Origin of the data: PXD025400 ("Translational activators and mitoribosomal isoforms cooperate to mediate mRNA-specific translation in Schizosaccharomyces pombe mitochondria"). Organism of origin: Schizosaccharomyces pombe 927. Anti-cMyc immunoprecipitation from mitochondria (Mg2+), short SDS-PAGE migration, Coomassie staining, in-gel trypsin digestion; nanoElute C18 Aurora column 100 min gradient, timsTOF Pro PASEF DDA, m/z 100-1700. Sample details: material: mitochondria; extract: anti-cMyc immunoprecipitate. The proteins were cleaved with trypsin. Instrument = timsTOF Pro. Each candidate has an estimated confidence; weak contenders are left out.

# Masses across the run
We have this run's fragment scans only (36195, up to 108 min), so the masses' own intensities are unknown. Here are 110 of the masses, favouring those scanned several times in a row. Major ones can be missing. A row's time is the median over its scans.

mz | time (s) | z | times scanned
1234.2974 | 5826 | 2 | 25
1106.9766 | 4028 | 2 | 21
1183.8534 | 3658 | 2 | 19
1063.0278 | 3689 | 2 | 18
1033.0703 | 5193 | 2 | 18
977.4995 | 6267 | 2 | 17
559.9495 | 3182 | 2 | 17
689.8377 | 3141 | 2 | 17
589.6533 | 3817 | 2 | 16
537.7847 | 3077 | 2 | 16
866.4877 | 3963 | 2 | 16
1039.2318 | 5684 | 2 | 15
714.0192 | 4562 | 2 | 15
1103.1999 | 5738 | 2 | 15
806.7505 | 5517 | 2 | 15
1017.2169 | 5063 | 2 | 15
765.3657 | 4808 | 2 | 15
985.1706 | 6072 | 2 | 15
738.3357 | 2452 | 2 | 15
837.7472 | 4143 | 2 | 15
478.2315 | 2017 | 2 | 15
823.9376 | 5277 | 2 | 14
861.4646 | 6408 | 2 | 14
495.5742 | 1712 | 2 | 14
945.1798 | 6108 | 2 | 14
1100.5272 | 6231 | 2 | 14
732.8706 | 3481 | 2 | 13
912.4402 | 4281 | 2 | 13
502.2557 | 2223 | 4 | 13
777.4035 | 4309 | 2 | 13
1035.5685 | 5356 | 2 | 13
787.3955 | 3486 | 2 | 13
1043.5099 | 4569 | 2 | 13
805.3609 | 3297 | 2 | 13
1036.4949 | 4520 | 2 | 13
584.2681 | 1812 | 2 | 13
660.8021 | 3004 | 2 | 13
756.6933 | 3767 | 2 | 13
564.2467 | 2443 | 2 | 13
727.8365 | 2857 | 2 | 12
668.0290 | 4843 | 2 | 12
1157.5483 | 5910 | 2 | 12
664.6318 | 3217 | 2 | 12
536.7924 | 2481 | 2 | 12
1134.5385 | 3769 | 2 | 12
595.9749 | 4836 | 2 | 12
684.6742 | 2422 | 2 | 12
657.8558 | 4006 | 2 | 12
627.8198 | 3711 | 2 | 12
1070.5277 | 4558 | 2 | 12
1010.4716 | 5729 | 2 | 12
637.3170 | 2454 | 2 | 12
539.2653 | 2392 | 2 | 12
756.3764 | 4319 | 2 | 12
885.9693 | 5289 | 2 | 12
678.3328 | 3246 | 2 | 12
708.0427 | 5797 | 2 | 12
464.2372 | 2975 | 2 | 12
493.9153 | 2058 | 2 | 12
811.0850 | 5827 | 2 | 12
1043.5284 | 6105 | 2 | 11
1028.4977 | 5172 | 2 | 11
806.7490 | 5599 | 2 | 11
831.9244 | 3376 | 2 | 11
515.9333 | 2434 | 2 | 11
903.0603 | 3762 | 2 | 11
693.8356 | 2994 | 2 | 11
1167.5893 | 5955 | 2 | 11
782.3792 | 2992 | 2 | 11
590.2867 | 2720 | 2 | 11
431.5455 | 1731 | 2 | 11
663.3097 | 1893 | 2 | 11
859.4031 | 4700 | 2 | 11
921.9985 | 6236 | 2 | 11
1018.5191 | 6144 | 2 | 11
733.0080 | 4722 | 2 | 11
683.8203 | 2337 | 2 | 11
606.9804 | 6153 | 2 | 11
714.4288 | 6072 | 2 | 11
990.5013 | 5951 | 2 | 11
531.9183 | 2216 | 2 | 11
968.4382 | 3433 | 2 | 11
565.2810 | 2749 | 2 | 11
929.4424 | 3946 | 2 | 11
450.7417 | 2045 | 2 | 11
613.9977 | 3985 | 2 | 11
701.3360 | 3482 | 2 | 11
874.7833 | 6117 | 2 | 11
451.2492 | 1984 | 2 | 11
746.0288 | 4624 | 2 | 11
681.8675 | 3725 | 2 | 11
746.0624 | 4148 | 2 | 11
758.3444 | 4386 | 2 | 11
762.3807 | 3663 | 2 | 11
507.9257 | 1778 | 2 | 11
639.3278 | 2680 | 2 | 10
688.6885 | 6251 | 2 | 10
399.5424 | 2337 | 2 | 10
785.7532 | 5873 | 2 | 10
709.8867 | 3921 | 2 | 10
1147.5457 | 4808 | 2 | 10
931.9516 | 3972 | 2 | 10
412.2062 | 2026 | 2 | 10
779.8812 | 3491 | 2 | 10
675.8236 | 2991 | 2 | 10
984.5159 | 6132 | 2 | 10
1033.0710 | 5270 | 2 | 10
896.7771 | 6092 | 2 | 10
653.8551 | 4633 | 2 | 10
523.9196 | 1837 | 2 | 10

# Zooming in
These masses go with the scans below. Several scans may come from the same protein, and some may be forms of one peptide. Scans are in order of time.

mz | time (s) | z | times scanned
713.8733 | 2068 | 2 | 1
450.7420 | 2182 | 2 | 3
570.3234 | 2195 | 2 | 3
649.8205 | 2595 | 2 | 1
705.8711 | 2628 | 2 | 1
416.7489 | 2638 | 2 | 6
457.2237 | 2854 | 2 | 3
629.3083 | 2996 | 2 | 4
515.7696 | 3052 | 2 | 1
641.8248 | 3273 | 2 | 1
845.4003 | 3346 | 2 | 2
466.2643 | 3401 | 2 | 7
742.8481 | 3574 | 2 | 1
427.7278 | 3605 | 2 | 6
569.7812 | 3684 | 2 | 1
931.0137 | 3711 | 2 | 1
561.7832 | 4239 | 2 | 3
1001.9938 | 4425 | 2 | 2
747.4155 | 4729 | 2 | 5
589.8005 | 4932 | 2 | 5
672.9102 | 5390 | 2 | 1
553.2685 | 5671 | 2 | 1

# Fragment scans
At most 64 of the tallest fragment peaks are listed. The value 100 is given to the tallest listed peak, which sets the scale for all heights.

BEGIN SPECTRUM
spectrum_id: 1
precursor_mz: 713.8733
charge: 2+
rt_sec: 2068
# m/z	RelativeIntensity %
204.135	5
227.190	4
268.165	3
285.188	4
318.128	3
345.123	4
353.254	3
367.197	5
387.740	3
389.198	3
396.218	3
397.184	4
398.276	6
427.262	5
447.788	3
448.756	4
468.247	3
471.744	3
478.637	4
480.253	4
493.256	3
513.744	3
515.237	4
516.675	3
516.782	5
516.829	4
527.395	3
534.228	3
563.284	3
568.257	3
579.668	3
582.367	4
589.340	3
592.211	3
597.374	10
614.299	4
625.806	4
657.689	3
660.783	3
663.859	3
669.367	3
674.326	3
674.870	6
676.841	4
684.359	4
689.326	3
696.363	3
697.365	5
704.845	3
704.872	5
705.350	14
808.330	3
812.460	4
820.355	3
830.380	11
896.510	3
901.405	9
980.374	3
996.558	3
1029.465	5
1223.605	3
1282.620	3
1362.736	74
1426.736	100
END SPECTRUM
Peptide call: KGVLQATNM(ox)TYGK (99%)
Source protein: Dolichyl-diphosphooligosaccharide--protein glycosyltransferase subunit wbp1 (wbp1, O59866)
Fragment ions:
y2: 204.135
b3-NH3: 268.165
b3: 285.188
y3: 367.197
b4: 398.276
y4: 468.247
b9-NH3++: 471.744
b9++: 480.253
y9++: 515.237
b6: 597.374
prec-H2O++: 704.872
prec-NH3++: 705.350
b8: 812.460
y7: 830.380
y8: 901.405
y9: 1029.465
b11: 1223.605
prec: 1426.736

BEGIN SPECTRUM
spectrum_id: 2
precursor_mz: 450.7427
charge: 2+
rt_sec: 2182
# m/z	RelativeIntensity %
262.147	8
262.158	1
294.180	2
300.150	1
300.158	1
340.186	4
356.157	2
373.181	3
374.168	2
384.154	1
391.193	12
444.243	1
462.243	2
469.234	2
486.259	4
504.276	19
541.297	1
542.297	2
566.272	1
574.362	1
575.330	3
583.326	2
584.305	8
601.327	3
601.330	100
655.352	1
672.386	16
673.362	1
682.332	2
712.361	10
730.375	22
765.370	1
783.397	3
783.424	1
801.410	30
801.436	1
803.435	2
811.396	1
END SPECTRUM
Peptide call: VAEPLESR (99%)
Source protein: Dolichyl-diphosphooligosaccharide--protein glycosyltransferase subunit wbp1 (wbp1, O59866)
Fragment ions:
y2: 262.147
b3: 300.158
EPL internal: 340.186
y3-H2O: 373.181
y3-NH3: 374.168
y3: 391.193
y4: 504.276
y5-H2O: 583.326
y5-NH3: 584.305
y5: 601.330
y6-H2O: 712.361
y6: 730.375
y7-H2O: 783.397
y7: 801.410

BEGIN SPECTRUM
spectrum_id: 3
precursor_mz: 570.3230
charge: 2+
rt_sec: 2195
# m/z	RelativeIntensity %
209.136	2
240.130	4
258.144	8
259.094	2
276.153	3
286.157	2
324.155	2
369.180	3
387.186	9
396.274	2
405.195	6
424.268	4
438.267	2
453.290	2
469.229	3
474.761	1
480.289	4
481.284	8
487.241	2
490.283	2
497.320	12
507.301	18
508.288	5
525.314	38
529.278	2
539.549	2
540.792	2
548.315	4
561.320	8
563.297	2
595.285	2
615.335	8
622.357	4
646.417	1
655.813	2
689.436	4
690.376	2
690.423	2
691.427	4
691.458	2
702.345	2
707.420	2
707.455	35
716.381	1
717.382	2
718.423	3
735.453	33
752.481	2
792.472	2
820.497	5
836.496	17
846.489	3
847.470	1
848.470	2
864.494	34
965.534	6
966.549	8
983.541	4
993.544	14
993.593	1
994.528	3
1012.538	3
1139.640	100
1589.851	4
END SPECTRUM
Peptide call: RPGLTPIEEK (99%)
Source protein: Dolichyl-diphosphooligosaccharide--protein glycosyltransferase subunit wbp1 (wbp1, O59866)
Fragment ions:
y2-H2O: 258.144
EE internal: 259.094
y2: 276.153
y3-H2O: 387.186
a4: 396.274
y3: 405.195
b4: 424.268
PIEE internal: 469.229
a5: 497.320
b5-H2O: 507.301
b5-NH3: 508.288
b5: 525.314
prec-H2O++: 561.320
y5: 615.335
a7: 707.455
y6: 716.381
b7-NH3: 718.423
b7: 735.453
a8: 836.496
b8-H2O: 846.489
b8-NH3: 847.470
b8: 864.494
y9-H2O: 965.534
y9: 983.541
b9: 993.544
prec: 1139.640

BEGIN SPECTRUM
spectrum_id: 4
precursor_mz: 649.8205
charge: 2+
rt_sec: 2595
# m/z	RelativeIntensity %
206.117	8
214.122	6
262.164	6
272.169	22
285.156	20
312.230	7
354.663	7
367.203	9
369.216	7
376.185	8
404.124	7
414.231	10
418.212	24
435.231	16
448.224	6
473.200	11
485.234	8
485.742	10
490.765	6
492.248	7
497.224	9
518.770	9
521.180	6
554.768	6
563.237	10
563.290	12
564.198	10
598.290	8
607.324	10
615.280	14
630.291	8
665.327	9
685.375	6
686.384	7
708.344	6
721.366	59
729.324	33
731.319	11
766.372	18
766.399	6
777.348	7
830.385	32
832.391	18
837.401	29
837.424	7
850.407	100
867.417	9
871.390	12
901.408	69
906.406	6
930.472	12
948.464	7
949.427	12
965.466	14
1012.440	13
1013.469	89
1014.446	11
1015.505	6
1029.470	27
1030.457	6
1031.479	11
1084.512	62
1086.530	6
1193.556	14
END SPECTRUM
Against scan 1, this peptide measures about 128.11 Da lighter. Shared peaks include scan 1's y3, y7, y8 and y9.
Peptide call: GVLQATNM(ox)TYGK (99%)
Source protein: Dolichyl-diphosphooligosaccharide--protein glycosyltransferase subunit wbp1 (wbp1, O59866)
Fragment ions:
y3: 367.203
y5: 615.280
y6-CH4SO: 665.327
y6: 729.324
y7-CH4SO: 766.372
y7: 830.385
y8: 901.408
y9-CH4SO: 965.466
y9-NH3: 1012.440
y9: 1029.470
Apparently also in the isolation window: NVAYEASQYPR, 2+, precursor 649.31. Ions: b3 285.156, y6 721.366, y7 850.407, y8 1013.469, y9 1084.512

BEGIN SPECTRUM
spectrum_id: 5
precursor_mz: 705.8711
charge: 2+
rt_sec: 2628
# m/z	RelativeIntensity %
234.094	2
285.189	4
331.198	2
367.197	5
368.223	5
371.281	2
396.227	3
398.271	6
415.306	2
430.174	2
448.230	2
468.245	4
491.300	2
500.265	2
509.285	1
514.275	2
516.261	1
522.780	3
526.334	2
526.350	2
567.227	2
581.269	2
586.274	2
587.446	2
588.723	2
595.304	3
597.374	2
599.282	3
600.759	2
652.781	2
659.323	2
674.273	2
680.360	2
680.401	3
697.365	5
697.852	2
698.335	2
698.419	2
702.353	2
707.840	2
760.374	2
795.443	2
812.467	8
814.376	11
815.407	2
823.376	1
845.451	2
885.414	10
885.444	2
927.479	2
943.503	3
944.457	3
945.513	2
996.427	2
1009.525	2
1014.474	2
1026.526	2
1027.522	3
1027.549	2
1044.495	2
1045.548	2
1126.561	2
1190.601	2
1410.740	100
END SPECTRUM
Compared with scan 1, this peptide measures about 16.00 Da lighter. The peaks in common include scan 1's b3, b4, b6, b8, y3 and y4. Moved by the same mass: that scan's y7 to 814.376, y8 to 885.414.
Peptide call: KGVLQATNMTYGK (99%)
Source protein: Dolichyl-diphosphooligosaccharide--protein glycosyltransferase subunit wbp1 (wbp1, O59866)
Fragment ions:
b3: 285.189
y3: 367.197
b4: 398.271
y4: 468.245
b10++: 522.780
b5: 526.334
y5-H2O: 581.269
b11-H2O++: 595.304
b6: 597.374
y5: 599.282
b7-H2O: 680.401
prec-NH3++: 697.365
b7: 698.419
b8-NH3: 795.443
b8: 812.467
y7: 814.376
y8: 885.414
b9: 943.503
b10-H2O: 1026.526
b10-NH3: 1027.522
y10: 1126.561
b11-NH3: 1190.601
prec: 1410.740

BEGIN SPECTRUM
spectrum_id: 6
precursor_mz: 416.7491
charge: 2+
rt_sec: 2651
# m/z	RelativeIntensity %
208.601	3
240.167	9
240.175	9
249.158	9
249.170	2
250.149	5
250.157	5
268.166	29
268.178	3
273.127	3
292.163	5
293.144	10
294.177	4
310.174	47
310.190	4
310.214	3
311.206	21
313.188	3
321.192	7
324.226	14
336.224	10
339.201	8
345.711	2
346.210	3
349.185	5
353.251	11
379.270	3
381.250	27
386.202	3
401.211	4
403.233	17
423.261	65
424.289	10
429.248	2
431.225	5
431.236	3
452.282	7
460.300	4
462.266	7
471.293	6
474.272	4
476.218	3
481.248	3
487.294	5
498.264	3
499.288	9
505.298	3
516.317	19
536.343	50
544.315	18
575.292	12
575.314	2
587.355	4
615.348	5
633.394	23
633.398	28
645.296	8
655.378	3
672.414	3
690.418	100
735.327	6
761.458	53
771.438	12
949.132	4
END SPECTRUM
Peptide call: AAGPILYK (99%)
Source protein: Dolichyl-diphosphooligosaccharide--protein glycosyltransferase subunit wbp1 (wbp1, O59866)
Fragment ions:
GPI internal: 268.166
y2-H2O: 292.163
y2-NH3: 293.144
y2: 310.174
PIL internal: 324.226
AGPI internal: 339.201
y6++: 345.711
GPIL internal: 381.250
y3: 423.261
PILY internal: 487.294
y4: 536.343
y5: 633.398
y6: 690.418
y7: 761.458

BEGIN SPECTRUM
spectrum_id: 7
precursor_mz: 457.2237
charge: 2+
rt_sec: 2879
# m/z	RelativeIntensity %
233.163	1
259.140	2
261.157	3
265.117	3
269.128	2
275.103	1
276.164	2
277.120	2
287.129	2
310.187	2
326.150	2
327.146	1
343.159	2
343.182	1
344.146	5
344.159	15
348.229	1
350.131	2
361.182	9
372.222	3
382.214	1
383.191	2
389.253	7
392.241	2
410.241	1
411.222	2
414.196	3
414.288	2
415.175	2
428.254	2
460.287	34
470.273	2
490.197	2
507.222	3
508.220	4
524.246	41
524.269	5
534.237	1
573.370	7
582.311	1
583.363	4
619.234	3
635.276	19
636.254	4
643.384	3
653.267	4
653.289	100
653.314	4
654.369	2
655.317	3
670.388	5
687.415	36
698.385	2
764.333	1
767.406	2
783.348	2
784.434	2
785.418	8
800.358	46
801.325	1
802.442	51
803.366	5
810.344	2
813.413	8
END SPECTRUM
Peptide call: LFEYGER (99%)
Source protein: Dolichyl-diphosphooligosaccharide--protein glycosyltransferase subunit wbp1 (wbp1, O59866)
Fragment ions:
a2: 233.163
b2: 261.157
FE internal: 277.120
y5++: 327.146
y3-NH3: 344.159
EYG internal: 350.131
y3: 361.182
y4-NH3: 507.222
y4: 524.246
y5-H2O: 635.276
y5-NH3: 636.254
y5: 653.289
y6: 800.358

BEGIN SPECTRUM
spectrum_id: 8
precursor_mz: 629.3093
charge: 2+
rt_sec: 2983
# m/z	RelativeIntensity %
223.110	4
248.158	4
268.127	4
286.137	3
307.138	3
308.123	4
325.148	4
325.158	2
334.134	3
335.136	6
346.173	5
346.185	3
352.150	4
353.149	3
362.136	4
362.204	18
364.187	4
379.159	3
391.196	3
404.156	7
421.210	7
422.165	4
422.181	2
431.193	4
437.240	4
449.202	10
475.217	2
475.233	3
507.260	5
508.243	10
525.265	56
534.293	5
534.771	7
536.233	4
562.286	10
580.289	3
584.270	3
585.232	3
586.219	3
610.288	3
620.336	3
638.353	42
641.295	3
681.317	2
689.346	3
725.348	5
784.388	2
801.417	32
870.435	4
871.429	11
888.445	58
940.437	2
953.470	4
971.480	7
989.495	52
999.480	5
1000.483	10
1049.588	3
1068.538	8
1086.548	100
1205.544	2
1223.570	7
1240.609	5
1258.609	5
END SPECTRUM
Peptide call: GNPTSYIYNTK (99%)
Source protein: Dolichyl-diphosphooligosaccharide--protein glycosyltransferase subunit wbp1 (wbp1, O59866)
Fragment ions:
y2: 248.158
TSY internal: 352.150
b4-NH3: 353.149
y3: 362.204
SYI internal: 364.187
YNT internal: 379.159
IYN internal: 391.196
PTSY internal: 449.202
y4-H2O: 507.260
y4-NH3: 508.243
y4: 525.265
y9-H2O++: 534.771
PTSYI internal: 562.286
y5-H2O: 620.336
y5: 638.353
PTSYIY internal: 725.348
y6-NH3: 784.388
y6: 801.417
y7-H2O: 870.435
y7-NH3: 871.429
y7: 888.445
y8-H2O: 971.480
y8: 989.495
y9-H2O: 1068.538
y9: 1086.548

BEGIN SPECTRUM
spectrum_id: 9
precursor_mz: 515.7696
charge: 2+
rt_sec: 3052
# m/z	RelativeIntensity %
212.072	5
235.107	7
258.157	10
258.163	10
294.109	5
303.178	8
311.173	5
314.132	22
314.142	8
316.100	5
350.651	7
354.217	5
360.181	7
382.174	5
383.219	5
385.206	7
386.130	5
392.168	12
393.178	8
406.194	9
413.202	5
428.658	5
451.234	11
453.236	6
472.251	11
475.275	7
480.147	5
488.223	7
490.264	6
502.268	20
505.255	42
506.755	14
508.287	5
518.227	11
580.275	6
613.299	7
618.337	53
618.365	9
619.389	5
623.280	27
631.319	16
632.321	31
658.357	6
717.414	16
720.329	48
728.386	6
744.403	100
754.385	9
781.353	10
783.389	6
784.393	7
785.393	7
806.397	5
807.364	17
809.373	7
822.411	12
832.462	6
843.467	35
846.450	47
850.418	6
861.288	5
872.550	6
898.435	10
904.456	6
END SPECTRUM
Peptide call: SPEVILGC(cam)R (99%)
Source protein: Protein kinase dsk1 (dsk1, P36616)
Fragment ions:
b3: 314.132
a4: 385.206
y3: 392.168
b4: 413.202
y8++: 472.251
y4-NH3: 488.223
y4: 505.255
b5-H2O: 508.287
y5: 618.337
y6: 717.414
y7: 846.450

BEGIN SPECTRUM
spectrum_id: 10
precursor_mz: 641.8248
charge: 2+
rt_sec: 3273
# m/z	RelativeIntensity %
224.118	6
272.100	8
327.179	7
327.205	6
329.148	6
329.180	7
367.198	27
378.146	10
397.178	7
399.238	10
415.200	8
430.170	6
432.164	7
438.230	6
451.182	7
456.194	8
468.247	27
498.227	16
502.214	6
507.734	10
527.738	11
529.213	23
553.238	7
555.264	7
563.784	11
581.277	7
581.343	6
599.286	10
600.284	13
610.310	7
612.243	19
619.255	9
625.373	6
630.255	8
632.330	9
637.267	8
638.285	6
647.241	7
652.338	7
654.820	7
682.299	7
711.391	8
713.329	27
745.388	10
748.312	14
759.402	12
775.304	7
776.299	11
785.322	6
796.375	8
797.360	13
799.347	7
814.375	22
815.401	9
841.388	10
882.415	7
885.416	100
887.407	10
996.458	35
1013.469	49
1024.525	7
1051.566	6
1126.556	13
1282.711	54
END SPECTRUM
Relative to scan 4, the neutral mass is about 15.99 Da lighter. The peaks in common include that scan's y3. Shifted by that mass: scan 4's y5 to 599.286, y6 to 713.329, y7 to 814.375, y8 to 885.416, y9 to 1013.469.
Peptide call: GVLQATNMTYGK (99%)
Source protein: Dolichyl-diphosphooligosaccharide--protein glycosyltransferase subunit wbp1 (wbp1, O59866)
Fragment ions:
y3: 367.198
y4: 468.247
y9-H2O++: 498.227
y10-NH3++: 555.264
y10++: 563.784
y5-H2O: 581.277
y5: 599.286
y6: 713.329
y7-H2O: 796.375
y7-NH3: 797.360
y7: 814.375
b8: 815.401
y8: 885.416
y9-NH3: 996.458
y9: 1013.469
y10: 1126.556

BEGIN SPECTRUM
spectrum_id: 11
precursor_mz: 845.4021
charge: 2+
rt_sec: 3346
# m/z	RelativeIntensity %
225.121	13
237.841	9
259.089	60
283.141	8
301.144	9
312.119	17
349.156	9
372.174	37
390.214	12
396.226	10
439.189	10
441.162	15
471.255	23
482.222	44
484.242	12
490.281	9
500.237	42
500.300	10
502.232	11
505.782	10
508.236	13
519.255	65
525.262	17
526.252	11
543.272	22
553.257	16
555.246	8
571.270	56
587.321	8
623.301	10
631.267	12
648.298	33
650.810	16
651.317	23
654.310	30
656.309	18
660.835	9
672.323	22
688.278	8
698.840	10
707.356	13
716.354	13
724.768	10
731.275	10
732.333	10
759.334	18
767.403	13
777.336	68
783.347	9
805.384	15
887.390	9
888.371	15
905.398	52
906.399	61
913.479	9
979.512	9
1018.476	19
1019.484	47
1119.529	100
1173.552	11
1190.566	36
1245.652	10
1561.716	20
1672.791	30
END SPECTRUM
Peptide call: EELQATLQEEESQR (99%)
Source protein: Uncharacterized protein C4C5.03 (SPAC4C5.03, O14166)
Fragment ions:
b2: 259.089
b3: 372.174
y3: 390.214
b4-H2O: 482.222
b4: 500.237
y4-NH3: 502.232
y4: 519.255
b5-H2O: 553.257
b5: 571.270
y5-NH3: 631.267
y5: 648.298
y11-H2O++: 650.810
y11-H2O++ isotope: 651.317
b6-H2O: 654.310
b6: 672.323
y12-H2O++: 707.356
y12++: 716.354
y6-H2O: 759.334
b7-H2O: 767.403
y6: 777.336
y7-H2O: 887.390
y7-NH3: 888.371
y7: 905.398
b8: 913.479
y8: 1018.476
y9: 1119.529
y10-NH3: 1173.552
y10: 1190.566

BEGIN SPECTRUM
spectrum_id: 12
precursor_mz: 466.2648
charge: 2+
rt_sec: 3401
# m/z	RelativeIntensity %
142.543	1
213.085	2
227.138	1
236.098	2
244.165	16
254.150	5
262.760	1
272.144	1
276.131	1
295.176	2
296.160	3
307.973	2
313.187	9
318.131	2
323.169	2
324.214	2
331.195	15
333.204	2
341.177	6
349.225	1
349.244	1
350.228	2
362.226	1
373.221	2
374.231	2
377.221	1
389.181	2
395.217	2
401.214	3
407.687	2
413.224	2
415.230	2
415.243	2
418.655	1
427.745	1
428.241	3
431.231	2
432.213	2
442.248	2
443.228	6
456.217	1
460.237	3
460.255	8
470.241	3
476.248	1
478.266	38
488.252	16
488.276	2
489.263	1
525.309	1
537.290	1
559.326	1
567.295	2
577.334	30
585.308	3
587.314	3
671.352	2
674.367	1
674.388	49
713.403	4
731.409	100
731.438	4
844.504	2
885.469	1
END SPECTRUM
Peptide call: SLGPVFSPK (99%)
Source protein: Dolichyl-diphosphooligosaccharide--protein glycosyltransferase subunit wbp1 (wbp1, O59866)
Fragment ions:
y2-NH3: 227.138
y2: 244.165
GPV internal: 254.150
y3-H2O: 313.187
y3: 331.195
PVFS internal: 431.231
y4-H2O: 460.255
y4: 478.266
y5-H2O: 559.326
y5: 577.334
y6: 674.388
y7-H2O: 713.403
y7: 731.409

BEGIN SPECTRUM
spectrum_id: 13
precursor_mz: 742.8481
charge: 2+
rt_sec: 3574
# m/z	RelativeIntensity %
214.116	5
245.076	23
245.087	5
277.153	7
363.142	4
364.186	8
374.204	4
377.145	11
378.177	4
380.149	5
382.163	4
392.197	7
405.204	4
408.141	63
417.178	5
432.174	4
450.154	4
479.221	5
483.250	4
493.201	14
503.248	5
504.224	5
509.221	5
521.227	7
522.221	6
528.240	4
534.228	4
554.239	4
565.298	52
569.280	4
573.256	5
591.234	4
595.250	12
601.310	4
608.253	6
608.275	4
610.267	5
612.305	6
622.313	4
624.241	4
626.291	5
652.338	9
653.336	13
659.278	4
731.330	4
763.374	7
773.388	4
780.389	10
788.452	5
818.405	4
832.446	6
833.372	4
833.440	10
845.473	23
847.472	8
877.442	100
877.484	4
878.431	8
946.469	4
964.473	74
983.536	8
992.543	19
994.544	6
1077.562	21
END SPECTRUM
Peptide call: DEYLSPQSPSFSK (99%)
Source protein: Dolichyl-diphosphooligosaccharide--protein glycosyltransferase subunit wbp1 (wbp1, O59866)
Fragment ions:
b2: 245.076
YL internal: 277.153
y3-NH3: 364.186
a3: 380.149
b3: 408.141
b4: 521.227
y5: 565.298
b5: 608.253
y11-NH3++: 612.305
y6: 652.338
y7-NH3: 763.374
y7: 780.389
b7: 833.372
y8: 877.442
y9-H2O: 946.469
y9: 964.473
y10: 1077.562

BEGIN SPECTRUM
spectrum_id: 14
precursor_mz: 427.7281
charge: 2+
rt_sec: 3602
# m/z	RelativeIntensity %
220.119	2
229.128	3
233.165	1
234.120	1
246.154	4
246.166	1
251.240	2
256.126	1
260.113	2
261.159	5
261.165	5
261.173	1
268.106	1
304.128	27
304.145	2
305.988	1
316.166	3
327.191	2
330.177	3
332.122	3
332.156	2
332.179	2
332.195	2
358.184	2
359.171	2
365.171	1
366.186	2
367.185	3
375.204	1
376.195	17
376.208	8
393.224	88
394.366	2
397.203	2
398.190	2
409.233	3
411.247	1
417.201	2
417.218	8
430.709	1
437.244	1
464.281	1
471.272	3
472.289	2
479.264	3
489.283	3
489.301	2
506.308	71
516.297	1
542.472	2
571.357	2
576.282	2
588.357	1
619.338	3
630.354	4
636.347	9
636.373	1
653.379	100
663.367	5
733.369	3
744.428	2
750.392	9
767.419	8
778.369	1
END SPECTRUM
Peptide call: SNFLFAR (99%)
Source protein: Dolichyl-diphosphooligosaccharide--protein glycosyltransferase subunit wbp1 (wbp1, O59866)
Fragment ions:
y2-NH3: 229.128
FL-CO internal: 233.165
y2: 246.154
FL internal: 261.159
y5++: 327.191
b3-NH3: 332.122
LFA internal: 332.195
NFL internal: 375.204
y3-NH3: 376.195
y3: 393.224
FLFA internal: 479.264
y4-NH3: 489.283
y4: 506.308
y5-NH3: 636.347
y5: 653.379
y6-NH3: 750.392
y6: 767.419

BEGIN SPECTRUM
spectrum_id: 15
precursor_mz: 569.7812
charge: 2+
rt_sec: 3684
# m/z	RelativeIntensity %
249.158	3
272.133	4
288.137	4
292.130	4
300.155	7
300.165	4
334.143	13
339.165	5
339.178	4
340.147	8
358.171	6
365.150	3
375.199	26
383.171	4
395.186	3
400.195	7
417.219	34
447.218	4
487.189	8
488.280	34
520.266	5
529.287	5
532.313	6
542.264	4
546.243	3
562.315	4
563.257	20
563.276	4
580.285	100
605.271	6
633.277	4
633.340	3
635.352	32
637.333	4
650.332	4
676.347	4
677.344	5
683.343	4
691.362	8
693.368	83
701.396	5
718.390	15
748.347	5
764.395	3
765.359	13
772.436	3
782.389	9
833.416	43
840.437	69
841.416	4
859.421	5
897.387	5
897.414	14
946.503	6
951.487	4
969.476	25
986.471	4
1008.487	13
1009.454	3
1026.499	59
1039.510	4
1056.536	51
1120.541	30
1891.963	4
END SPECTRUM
Peptide call: QLDM(ox)FLAER (99%)
Source protein: Dolichyl-diphosphooligosaccharide--protein glycosyltransferase subunit wbp1 (wbp1, O59866)
Fragment ions:
b3-H2O: 339.165
b3-NH3: 340.147
y3-NH3: 358.171
y3: 375.199
b4-NH3: 487.189
y4: 488.280
b5-H2O: 633.277
y5: 635.352
y6-CH4SO: 718.390
y6-NH3: 765.359
y6: 782.389
y7-CH4SO: 833.416
y7: 897.414
y8-CH4SO: 946.503
Apparently also in the isolation window: LGEFLYQNR, 2+, precursor 570.30. Ions: b3 300.155, y3 417.219, y4 580.285, y5 693.368, y6 840.437, y7 969.476, y8 1026.499

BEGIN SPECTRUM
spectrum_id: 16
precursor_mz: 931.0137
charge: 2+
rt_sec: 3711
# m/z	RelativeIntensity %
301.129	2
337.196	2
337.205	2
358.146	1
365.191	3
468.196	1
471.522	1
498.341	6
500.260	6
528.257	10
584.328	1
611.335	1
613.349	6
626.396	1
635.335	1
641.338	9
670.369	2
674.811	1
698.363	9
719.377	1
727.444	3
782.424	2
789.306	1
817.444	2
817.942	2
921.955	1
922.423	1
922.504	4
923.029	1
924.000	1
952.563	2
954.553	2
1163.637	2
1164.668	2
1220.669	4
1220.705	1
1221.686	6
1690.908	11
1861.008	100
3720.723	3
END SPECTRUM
Peptide call: GIGHYLGPNPQTQPILR (99%)
Source protein: Dolichyl-diphosphooligosaccharide--protein glycosyltransferase subunit wbp1 (wbp1, O59866)
Fragment ions:
a4: 337.196
b4: 365.191
y4: 498.341
a5: 500.260
b5: 528.257
a6: 613.349
y5: 626.396
b6: 641.338
a7: 670.369
b7: 698.363
y6: 727.444
y14++: 817.444
y14++ isotope: 817.942
prec-NH3++: 922.504
y8: 952.563
y10: 1163.637
y11: 1220.669
y15: 1690.908
prec: 1861.008

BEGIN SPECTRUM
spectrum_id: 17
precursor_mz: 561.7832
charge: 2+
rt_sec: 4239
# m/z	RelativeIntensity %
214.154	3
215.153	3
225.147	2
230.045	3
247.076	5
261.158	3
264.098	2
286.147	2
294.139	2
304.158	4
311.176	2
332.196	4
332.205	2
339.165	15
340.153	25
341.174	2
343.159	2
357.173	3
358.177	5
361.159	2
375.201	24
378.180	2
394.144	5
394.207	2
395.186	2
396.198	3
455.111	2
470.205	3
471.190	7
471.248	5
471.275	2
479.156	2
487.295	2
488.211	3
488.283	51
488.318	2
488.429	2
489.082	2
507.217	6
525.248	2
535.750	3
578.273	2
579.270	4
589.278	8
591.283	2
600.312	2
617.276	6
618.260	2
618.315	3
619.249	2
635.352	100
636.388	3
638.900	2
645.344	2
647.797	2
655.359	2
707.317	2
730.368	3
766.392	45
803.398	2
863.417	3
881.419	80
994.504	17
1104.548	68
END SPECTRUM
Compared with scan 15, this peptide measures about 16.00 Da lighter. Shared peaks include scan 15's y3, y4 and y5. Shifted by that mass: that scan's y6 to 766.392, y7 to 881.419.
Peptide call: QLDMFLAER (99%)
Source protein: Dolichyl-diphosphooligosaccharide--protein glycosyltransferase subunit wbp1 (wbp1, O59866)
Fragment ions:
a2: 214.154
DM internal: 247.076
FL internal: 261.158
y2: 304.158
FLA internal: 332.196
b3-H2O: 339.165
b3-NH3: 340.153
b3: 357.173
y3-NH3: 358.177
y3: 375.201
DMF internal: 394.144
b4-H2O: 470.205
b4-NH3: 471.190
y4: 488.283
b5-H2O: 617.276
b5-NH3: 618.260
y5: 635.352
y6: 766.392
y7-H2O: 863.417
y7: 881.419
y8: 994.504

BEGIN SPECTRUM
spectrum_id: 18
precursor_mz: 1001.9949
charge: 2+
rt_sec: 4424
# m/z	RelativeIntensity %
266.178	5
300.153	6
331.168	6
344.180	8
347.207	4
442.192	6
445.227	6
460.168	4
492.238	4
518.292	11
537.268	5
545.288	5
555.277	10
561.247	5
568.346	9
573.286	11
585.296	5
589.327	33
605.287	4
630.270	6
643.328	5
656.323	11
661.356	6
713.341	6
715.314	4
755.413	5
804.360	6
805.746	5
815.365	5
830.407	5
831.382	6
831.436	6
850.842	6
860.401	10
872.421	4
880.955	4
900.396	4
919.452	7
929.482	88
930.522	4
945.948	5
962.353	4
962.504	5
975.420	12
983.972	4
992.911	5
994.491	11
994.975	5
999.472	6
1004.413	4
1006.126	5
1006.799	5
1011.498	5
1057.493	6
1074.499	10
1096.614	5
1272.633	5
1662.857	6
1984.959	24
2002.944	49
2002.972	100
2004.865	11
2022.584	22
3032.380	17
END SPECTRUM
Peptide call: IETTGATGEDVPGWATEIR (99%)
Source protein: Protein kinase dsk1 (dsk1, P36616)
Fragment ions:
b3: 344.180
b4: 445.227
y4: 518.292
a6: 545.288
b6-H2O: 555.277
b6: 573.286
y5: 589.327
b7-H2O: 656.323
b8-H2O: 713.341
y16++: 830.407
b9: 860.401
y17-NH3++: 872.421
y8: 929.482
b10: 975.420
b11: 1074.499
y11: 1272.633
prec: 2002.972

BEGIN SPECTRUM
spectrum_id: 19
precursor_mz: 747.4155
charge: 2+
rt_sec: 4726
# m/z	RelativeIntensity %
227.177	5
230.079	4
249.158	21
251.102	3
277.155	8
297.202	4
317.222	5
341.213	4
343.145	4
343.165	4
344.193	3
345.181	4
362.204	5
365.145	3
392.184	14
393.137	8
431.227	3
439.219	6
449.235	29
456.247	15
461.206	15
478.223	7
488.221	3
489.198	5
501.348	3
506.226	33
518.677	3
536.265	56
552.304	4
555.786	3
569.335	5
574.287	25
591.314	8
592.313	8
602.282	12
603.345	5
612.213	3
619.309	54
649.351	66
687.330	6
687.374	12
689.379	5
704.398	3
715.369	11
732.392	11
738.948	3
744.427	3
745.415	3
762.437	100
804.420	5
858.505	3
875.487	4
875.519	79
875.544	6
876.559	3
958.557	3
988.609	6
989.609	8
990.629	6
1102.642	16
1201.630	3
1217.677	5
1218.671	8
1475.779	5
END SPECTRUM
Peptide call: LYDNLILLSSQSK (99%)
Source protein: Dolichyl-diphosphooligosaccharide--protein glycosyltransferase subunit wbp1 (wbp1, O59866)
Fragment ions:
LI internal: 227.177
DN internal: 230.079
a2: 249.158
b2: 277.155
y3-H2O: 344.193
y3-NH3: 345.181
y3: 362.204
b3: 392.184
y4-H2O: 431.227
y4: 449.235
DNLI internal: 456.247
b4-NH3: 489.198
b4: 506.226
y5: 536.265
a5: 591.314
b5-NH3: 602.282
b5: 619.309
y6: 649.351
a6: 704.398
b6-NH3: 715.369
b6: 732.392
y7-H2O: 744.427
y7-NH3: 745.415
y7: 762.437
y8: 875.519
b8: 958.557
y9: 988.609
y10: 1102.642
y11: 1217.677
y11 isotope: 1218.671

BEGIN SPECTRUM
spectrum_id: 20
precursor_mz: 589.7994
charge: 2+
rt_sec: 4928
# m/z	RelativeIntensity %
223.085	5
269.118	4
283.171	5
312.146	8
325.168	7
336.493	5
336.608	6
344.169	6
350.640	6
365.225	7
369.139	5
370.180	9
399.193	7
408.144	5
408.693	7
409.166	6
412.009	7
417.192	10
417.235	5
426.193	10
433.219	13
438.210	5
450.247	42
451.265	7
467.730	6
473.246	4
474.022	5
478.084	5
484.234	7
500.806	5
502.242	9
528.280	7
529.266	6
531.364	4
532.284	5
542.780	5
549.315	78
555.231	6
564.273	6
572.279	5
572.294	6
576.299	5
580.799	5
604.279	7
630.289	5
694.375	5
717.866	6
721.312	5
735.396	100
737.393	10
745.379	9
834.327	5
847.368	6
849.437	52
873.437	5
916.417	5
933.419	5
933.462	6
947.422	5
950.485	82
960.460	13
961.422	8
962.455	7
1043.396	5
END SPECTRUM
Peptide call: DLTNWVFQR (99%)
Source protein: Dolichyl-diphosphooligosaccharide--protein glycosyltransferase subunit wbp1 (wbp1, O59866)
Fragment ions:
y3-NH3: 433.219
y3: 450.247
y8++: 532.284
y4: 549.315
prec-H2O++: 580.799
b5: 630.289
y5: 735.396
y6: 849.437
y7-NH3: 933.462
y7: 950.485

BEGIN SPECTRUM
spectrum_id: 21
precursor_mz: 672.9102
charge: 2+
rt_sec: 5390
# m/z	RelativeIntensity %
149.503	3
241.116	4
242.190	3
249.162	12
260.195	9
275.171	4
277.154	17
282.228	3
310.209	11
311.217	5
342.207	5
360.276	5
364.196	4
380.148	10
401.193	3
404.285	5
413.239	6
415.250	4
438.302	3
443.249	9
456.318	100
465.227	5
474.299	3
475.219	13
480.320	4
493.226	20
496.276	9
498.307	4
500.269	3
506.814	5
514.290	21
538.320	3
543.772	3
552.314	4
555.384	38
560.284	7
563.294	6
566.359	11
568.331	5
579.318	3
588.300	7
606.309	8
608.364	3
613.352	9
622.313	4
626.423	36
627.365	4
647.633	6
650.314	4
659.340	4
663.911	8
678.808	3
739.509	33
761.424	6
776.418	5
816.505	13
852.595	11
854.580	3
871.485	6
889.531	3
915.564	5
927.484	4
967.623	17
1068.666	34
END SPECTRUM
Peptide call: IYTDLLAVPVIK (99%)
Source protein: Putative proline--tRNA ligase C19C7.06 (prs1, O60155)
Fragment ions:
a2: 249.162
y2: 260.195
b2: 277.154
YTD internal: 380.148
DLLA internal: 413.239
TDLL internal: 443.249
y4: 456.318
b4-H2O: 475.219
b4: 493.226
y5: 555.384
b5-H2O: 588.300
b5: 606.309
y6: 626.423
prec-H2O++: 663.911
y7: 739.509
y8: 852.595
b8-H2O: 871.485
y9: 967.623
y10: 1068.666

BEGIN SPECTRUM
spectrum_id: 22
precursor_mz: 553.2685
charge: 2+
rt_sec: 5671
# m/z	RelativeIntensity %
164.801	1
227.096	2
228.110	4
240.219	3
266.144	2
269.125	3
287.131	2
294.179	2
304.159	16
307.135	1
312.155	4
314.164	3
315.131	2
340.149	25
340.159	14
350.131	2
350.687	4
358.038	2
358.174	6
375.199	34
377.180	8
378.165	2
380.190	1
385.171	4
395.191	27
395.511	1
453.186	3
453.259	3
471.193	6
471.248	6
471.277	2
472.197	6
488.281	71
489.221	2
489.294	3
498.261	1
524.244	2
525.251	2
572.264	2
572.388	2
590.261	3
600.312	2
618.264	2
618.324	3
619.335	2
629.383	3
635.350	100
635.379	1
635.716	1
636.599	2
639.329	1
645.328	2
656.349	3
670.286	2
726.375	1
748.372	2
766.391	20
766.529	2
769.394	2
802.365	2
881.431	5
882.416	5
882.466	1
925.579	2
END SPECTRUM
Relative to scan 17, this peptide measures about 17.03 Da lighter. Recurring here: scan 17's y2, y3, y4, y5, y6 and y7. Moved by the same mass: that scan's b3 to 340.149.
Peptide call: (pyro)-QLDMFLAER (99%)
Source protein: Dolichyl-diphosphooligosaccharide--protein glycosyltransferase subunit wbp1 (wbp1, O59866)
Fragment ions:
y2-NH3: 287.131
y2: 304.159
a3: 312.155
b3: 340.149
y3-NH3: 358.174
y3: 375.199
b4-H2O: 453.186
b4: 471.193
y4-NH3: 471.248
y4: 488.281
a5: 590.261
b5: 618.264
y5-NH3: 618.324
y5: 635.350
y6-H2O: 748.372
y6: 766.391
b7: 802.365
y7: 881.431

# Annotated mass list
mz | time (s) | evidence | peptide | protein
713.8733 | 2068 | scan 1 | KGVLQATNM(ox)TYGK | wbp1
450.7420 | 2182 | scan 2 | VAEPLESR | wbp1
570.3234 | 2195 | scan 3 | RPGLTPIEEK | wbp1
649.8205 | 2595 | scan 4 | GVLQATNM(ox)TYGK | wbp1
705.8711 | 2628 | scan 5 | KGVLQATNMTYGK | wbp1
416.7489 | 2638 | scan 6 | AAGPILYK | wbp1
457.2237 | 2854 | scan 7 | LFEYGER | wbp1
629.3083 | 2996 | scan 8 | GNPTSYIYNTK | wbp1
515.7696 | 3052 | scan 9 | SPEVILGC(cam)R | dsk1
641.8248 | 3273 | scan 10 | GVLQATNMTYGK | wbp1
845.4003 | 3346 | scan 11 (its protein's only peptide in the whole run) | EELQATLQEEESQR | SPAC4C5.03 (rests on one peptide)
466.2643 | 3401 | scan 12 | SLGPVFSPK | wbp1
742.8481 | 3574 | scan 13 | DEYLSPQSPSFSK | wbp1
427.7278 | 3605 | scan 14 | SNFLFAR | wbp1
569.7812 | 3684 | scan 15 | QLDM(ox)FLAER | wbp1
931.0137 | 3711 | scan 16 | GIGHYLGPNPQTQPILR | wbp1
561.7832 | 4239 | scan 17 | QLDMFLAER | wbp1
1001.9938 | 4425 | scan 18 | IETTGATGEDVPGWATEIR | dsk1
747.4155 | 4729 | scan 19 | LYDNLILLSSQSK | wbp1
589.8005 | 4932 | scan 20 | DLTNWVFQR | wbp1
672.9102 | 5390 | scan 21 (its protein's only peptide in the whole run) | IYTDLLAVPVIK | prs1 (rests on one peptide)
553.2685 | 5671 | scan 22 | (pyro)-QLDMFLAER | wbp1

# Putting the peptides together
- Scans 1, 2, 3, 4, 5, 6, 7, 8, 10, 12, 13, 14, 15, 16, 17, 19, 20 and 22: 14 peptides of Dolichyl-diphosphooligosaccharide--protein glycosyltransferase subunit wbp1 (wbp1, O59866). These scans cover residues 61-89, 119-127, 163-198, 239-288 and 370-379 of its 437 residues.
- Scans 9 and 18: 2 peptides of Protein kinase dsk1 (dsk1, P36616). These scans cover residues 382-390 and 526-544 of its 544 residues.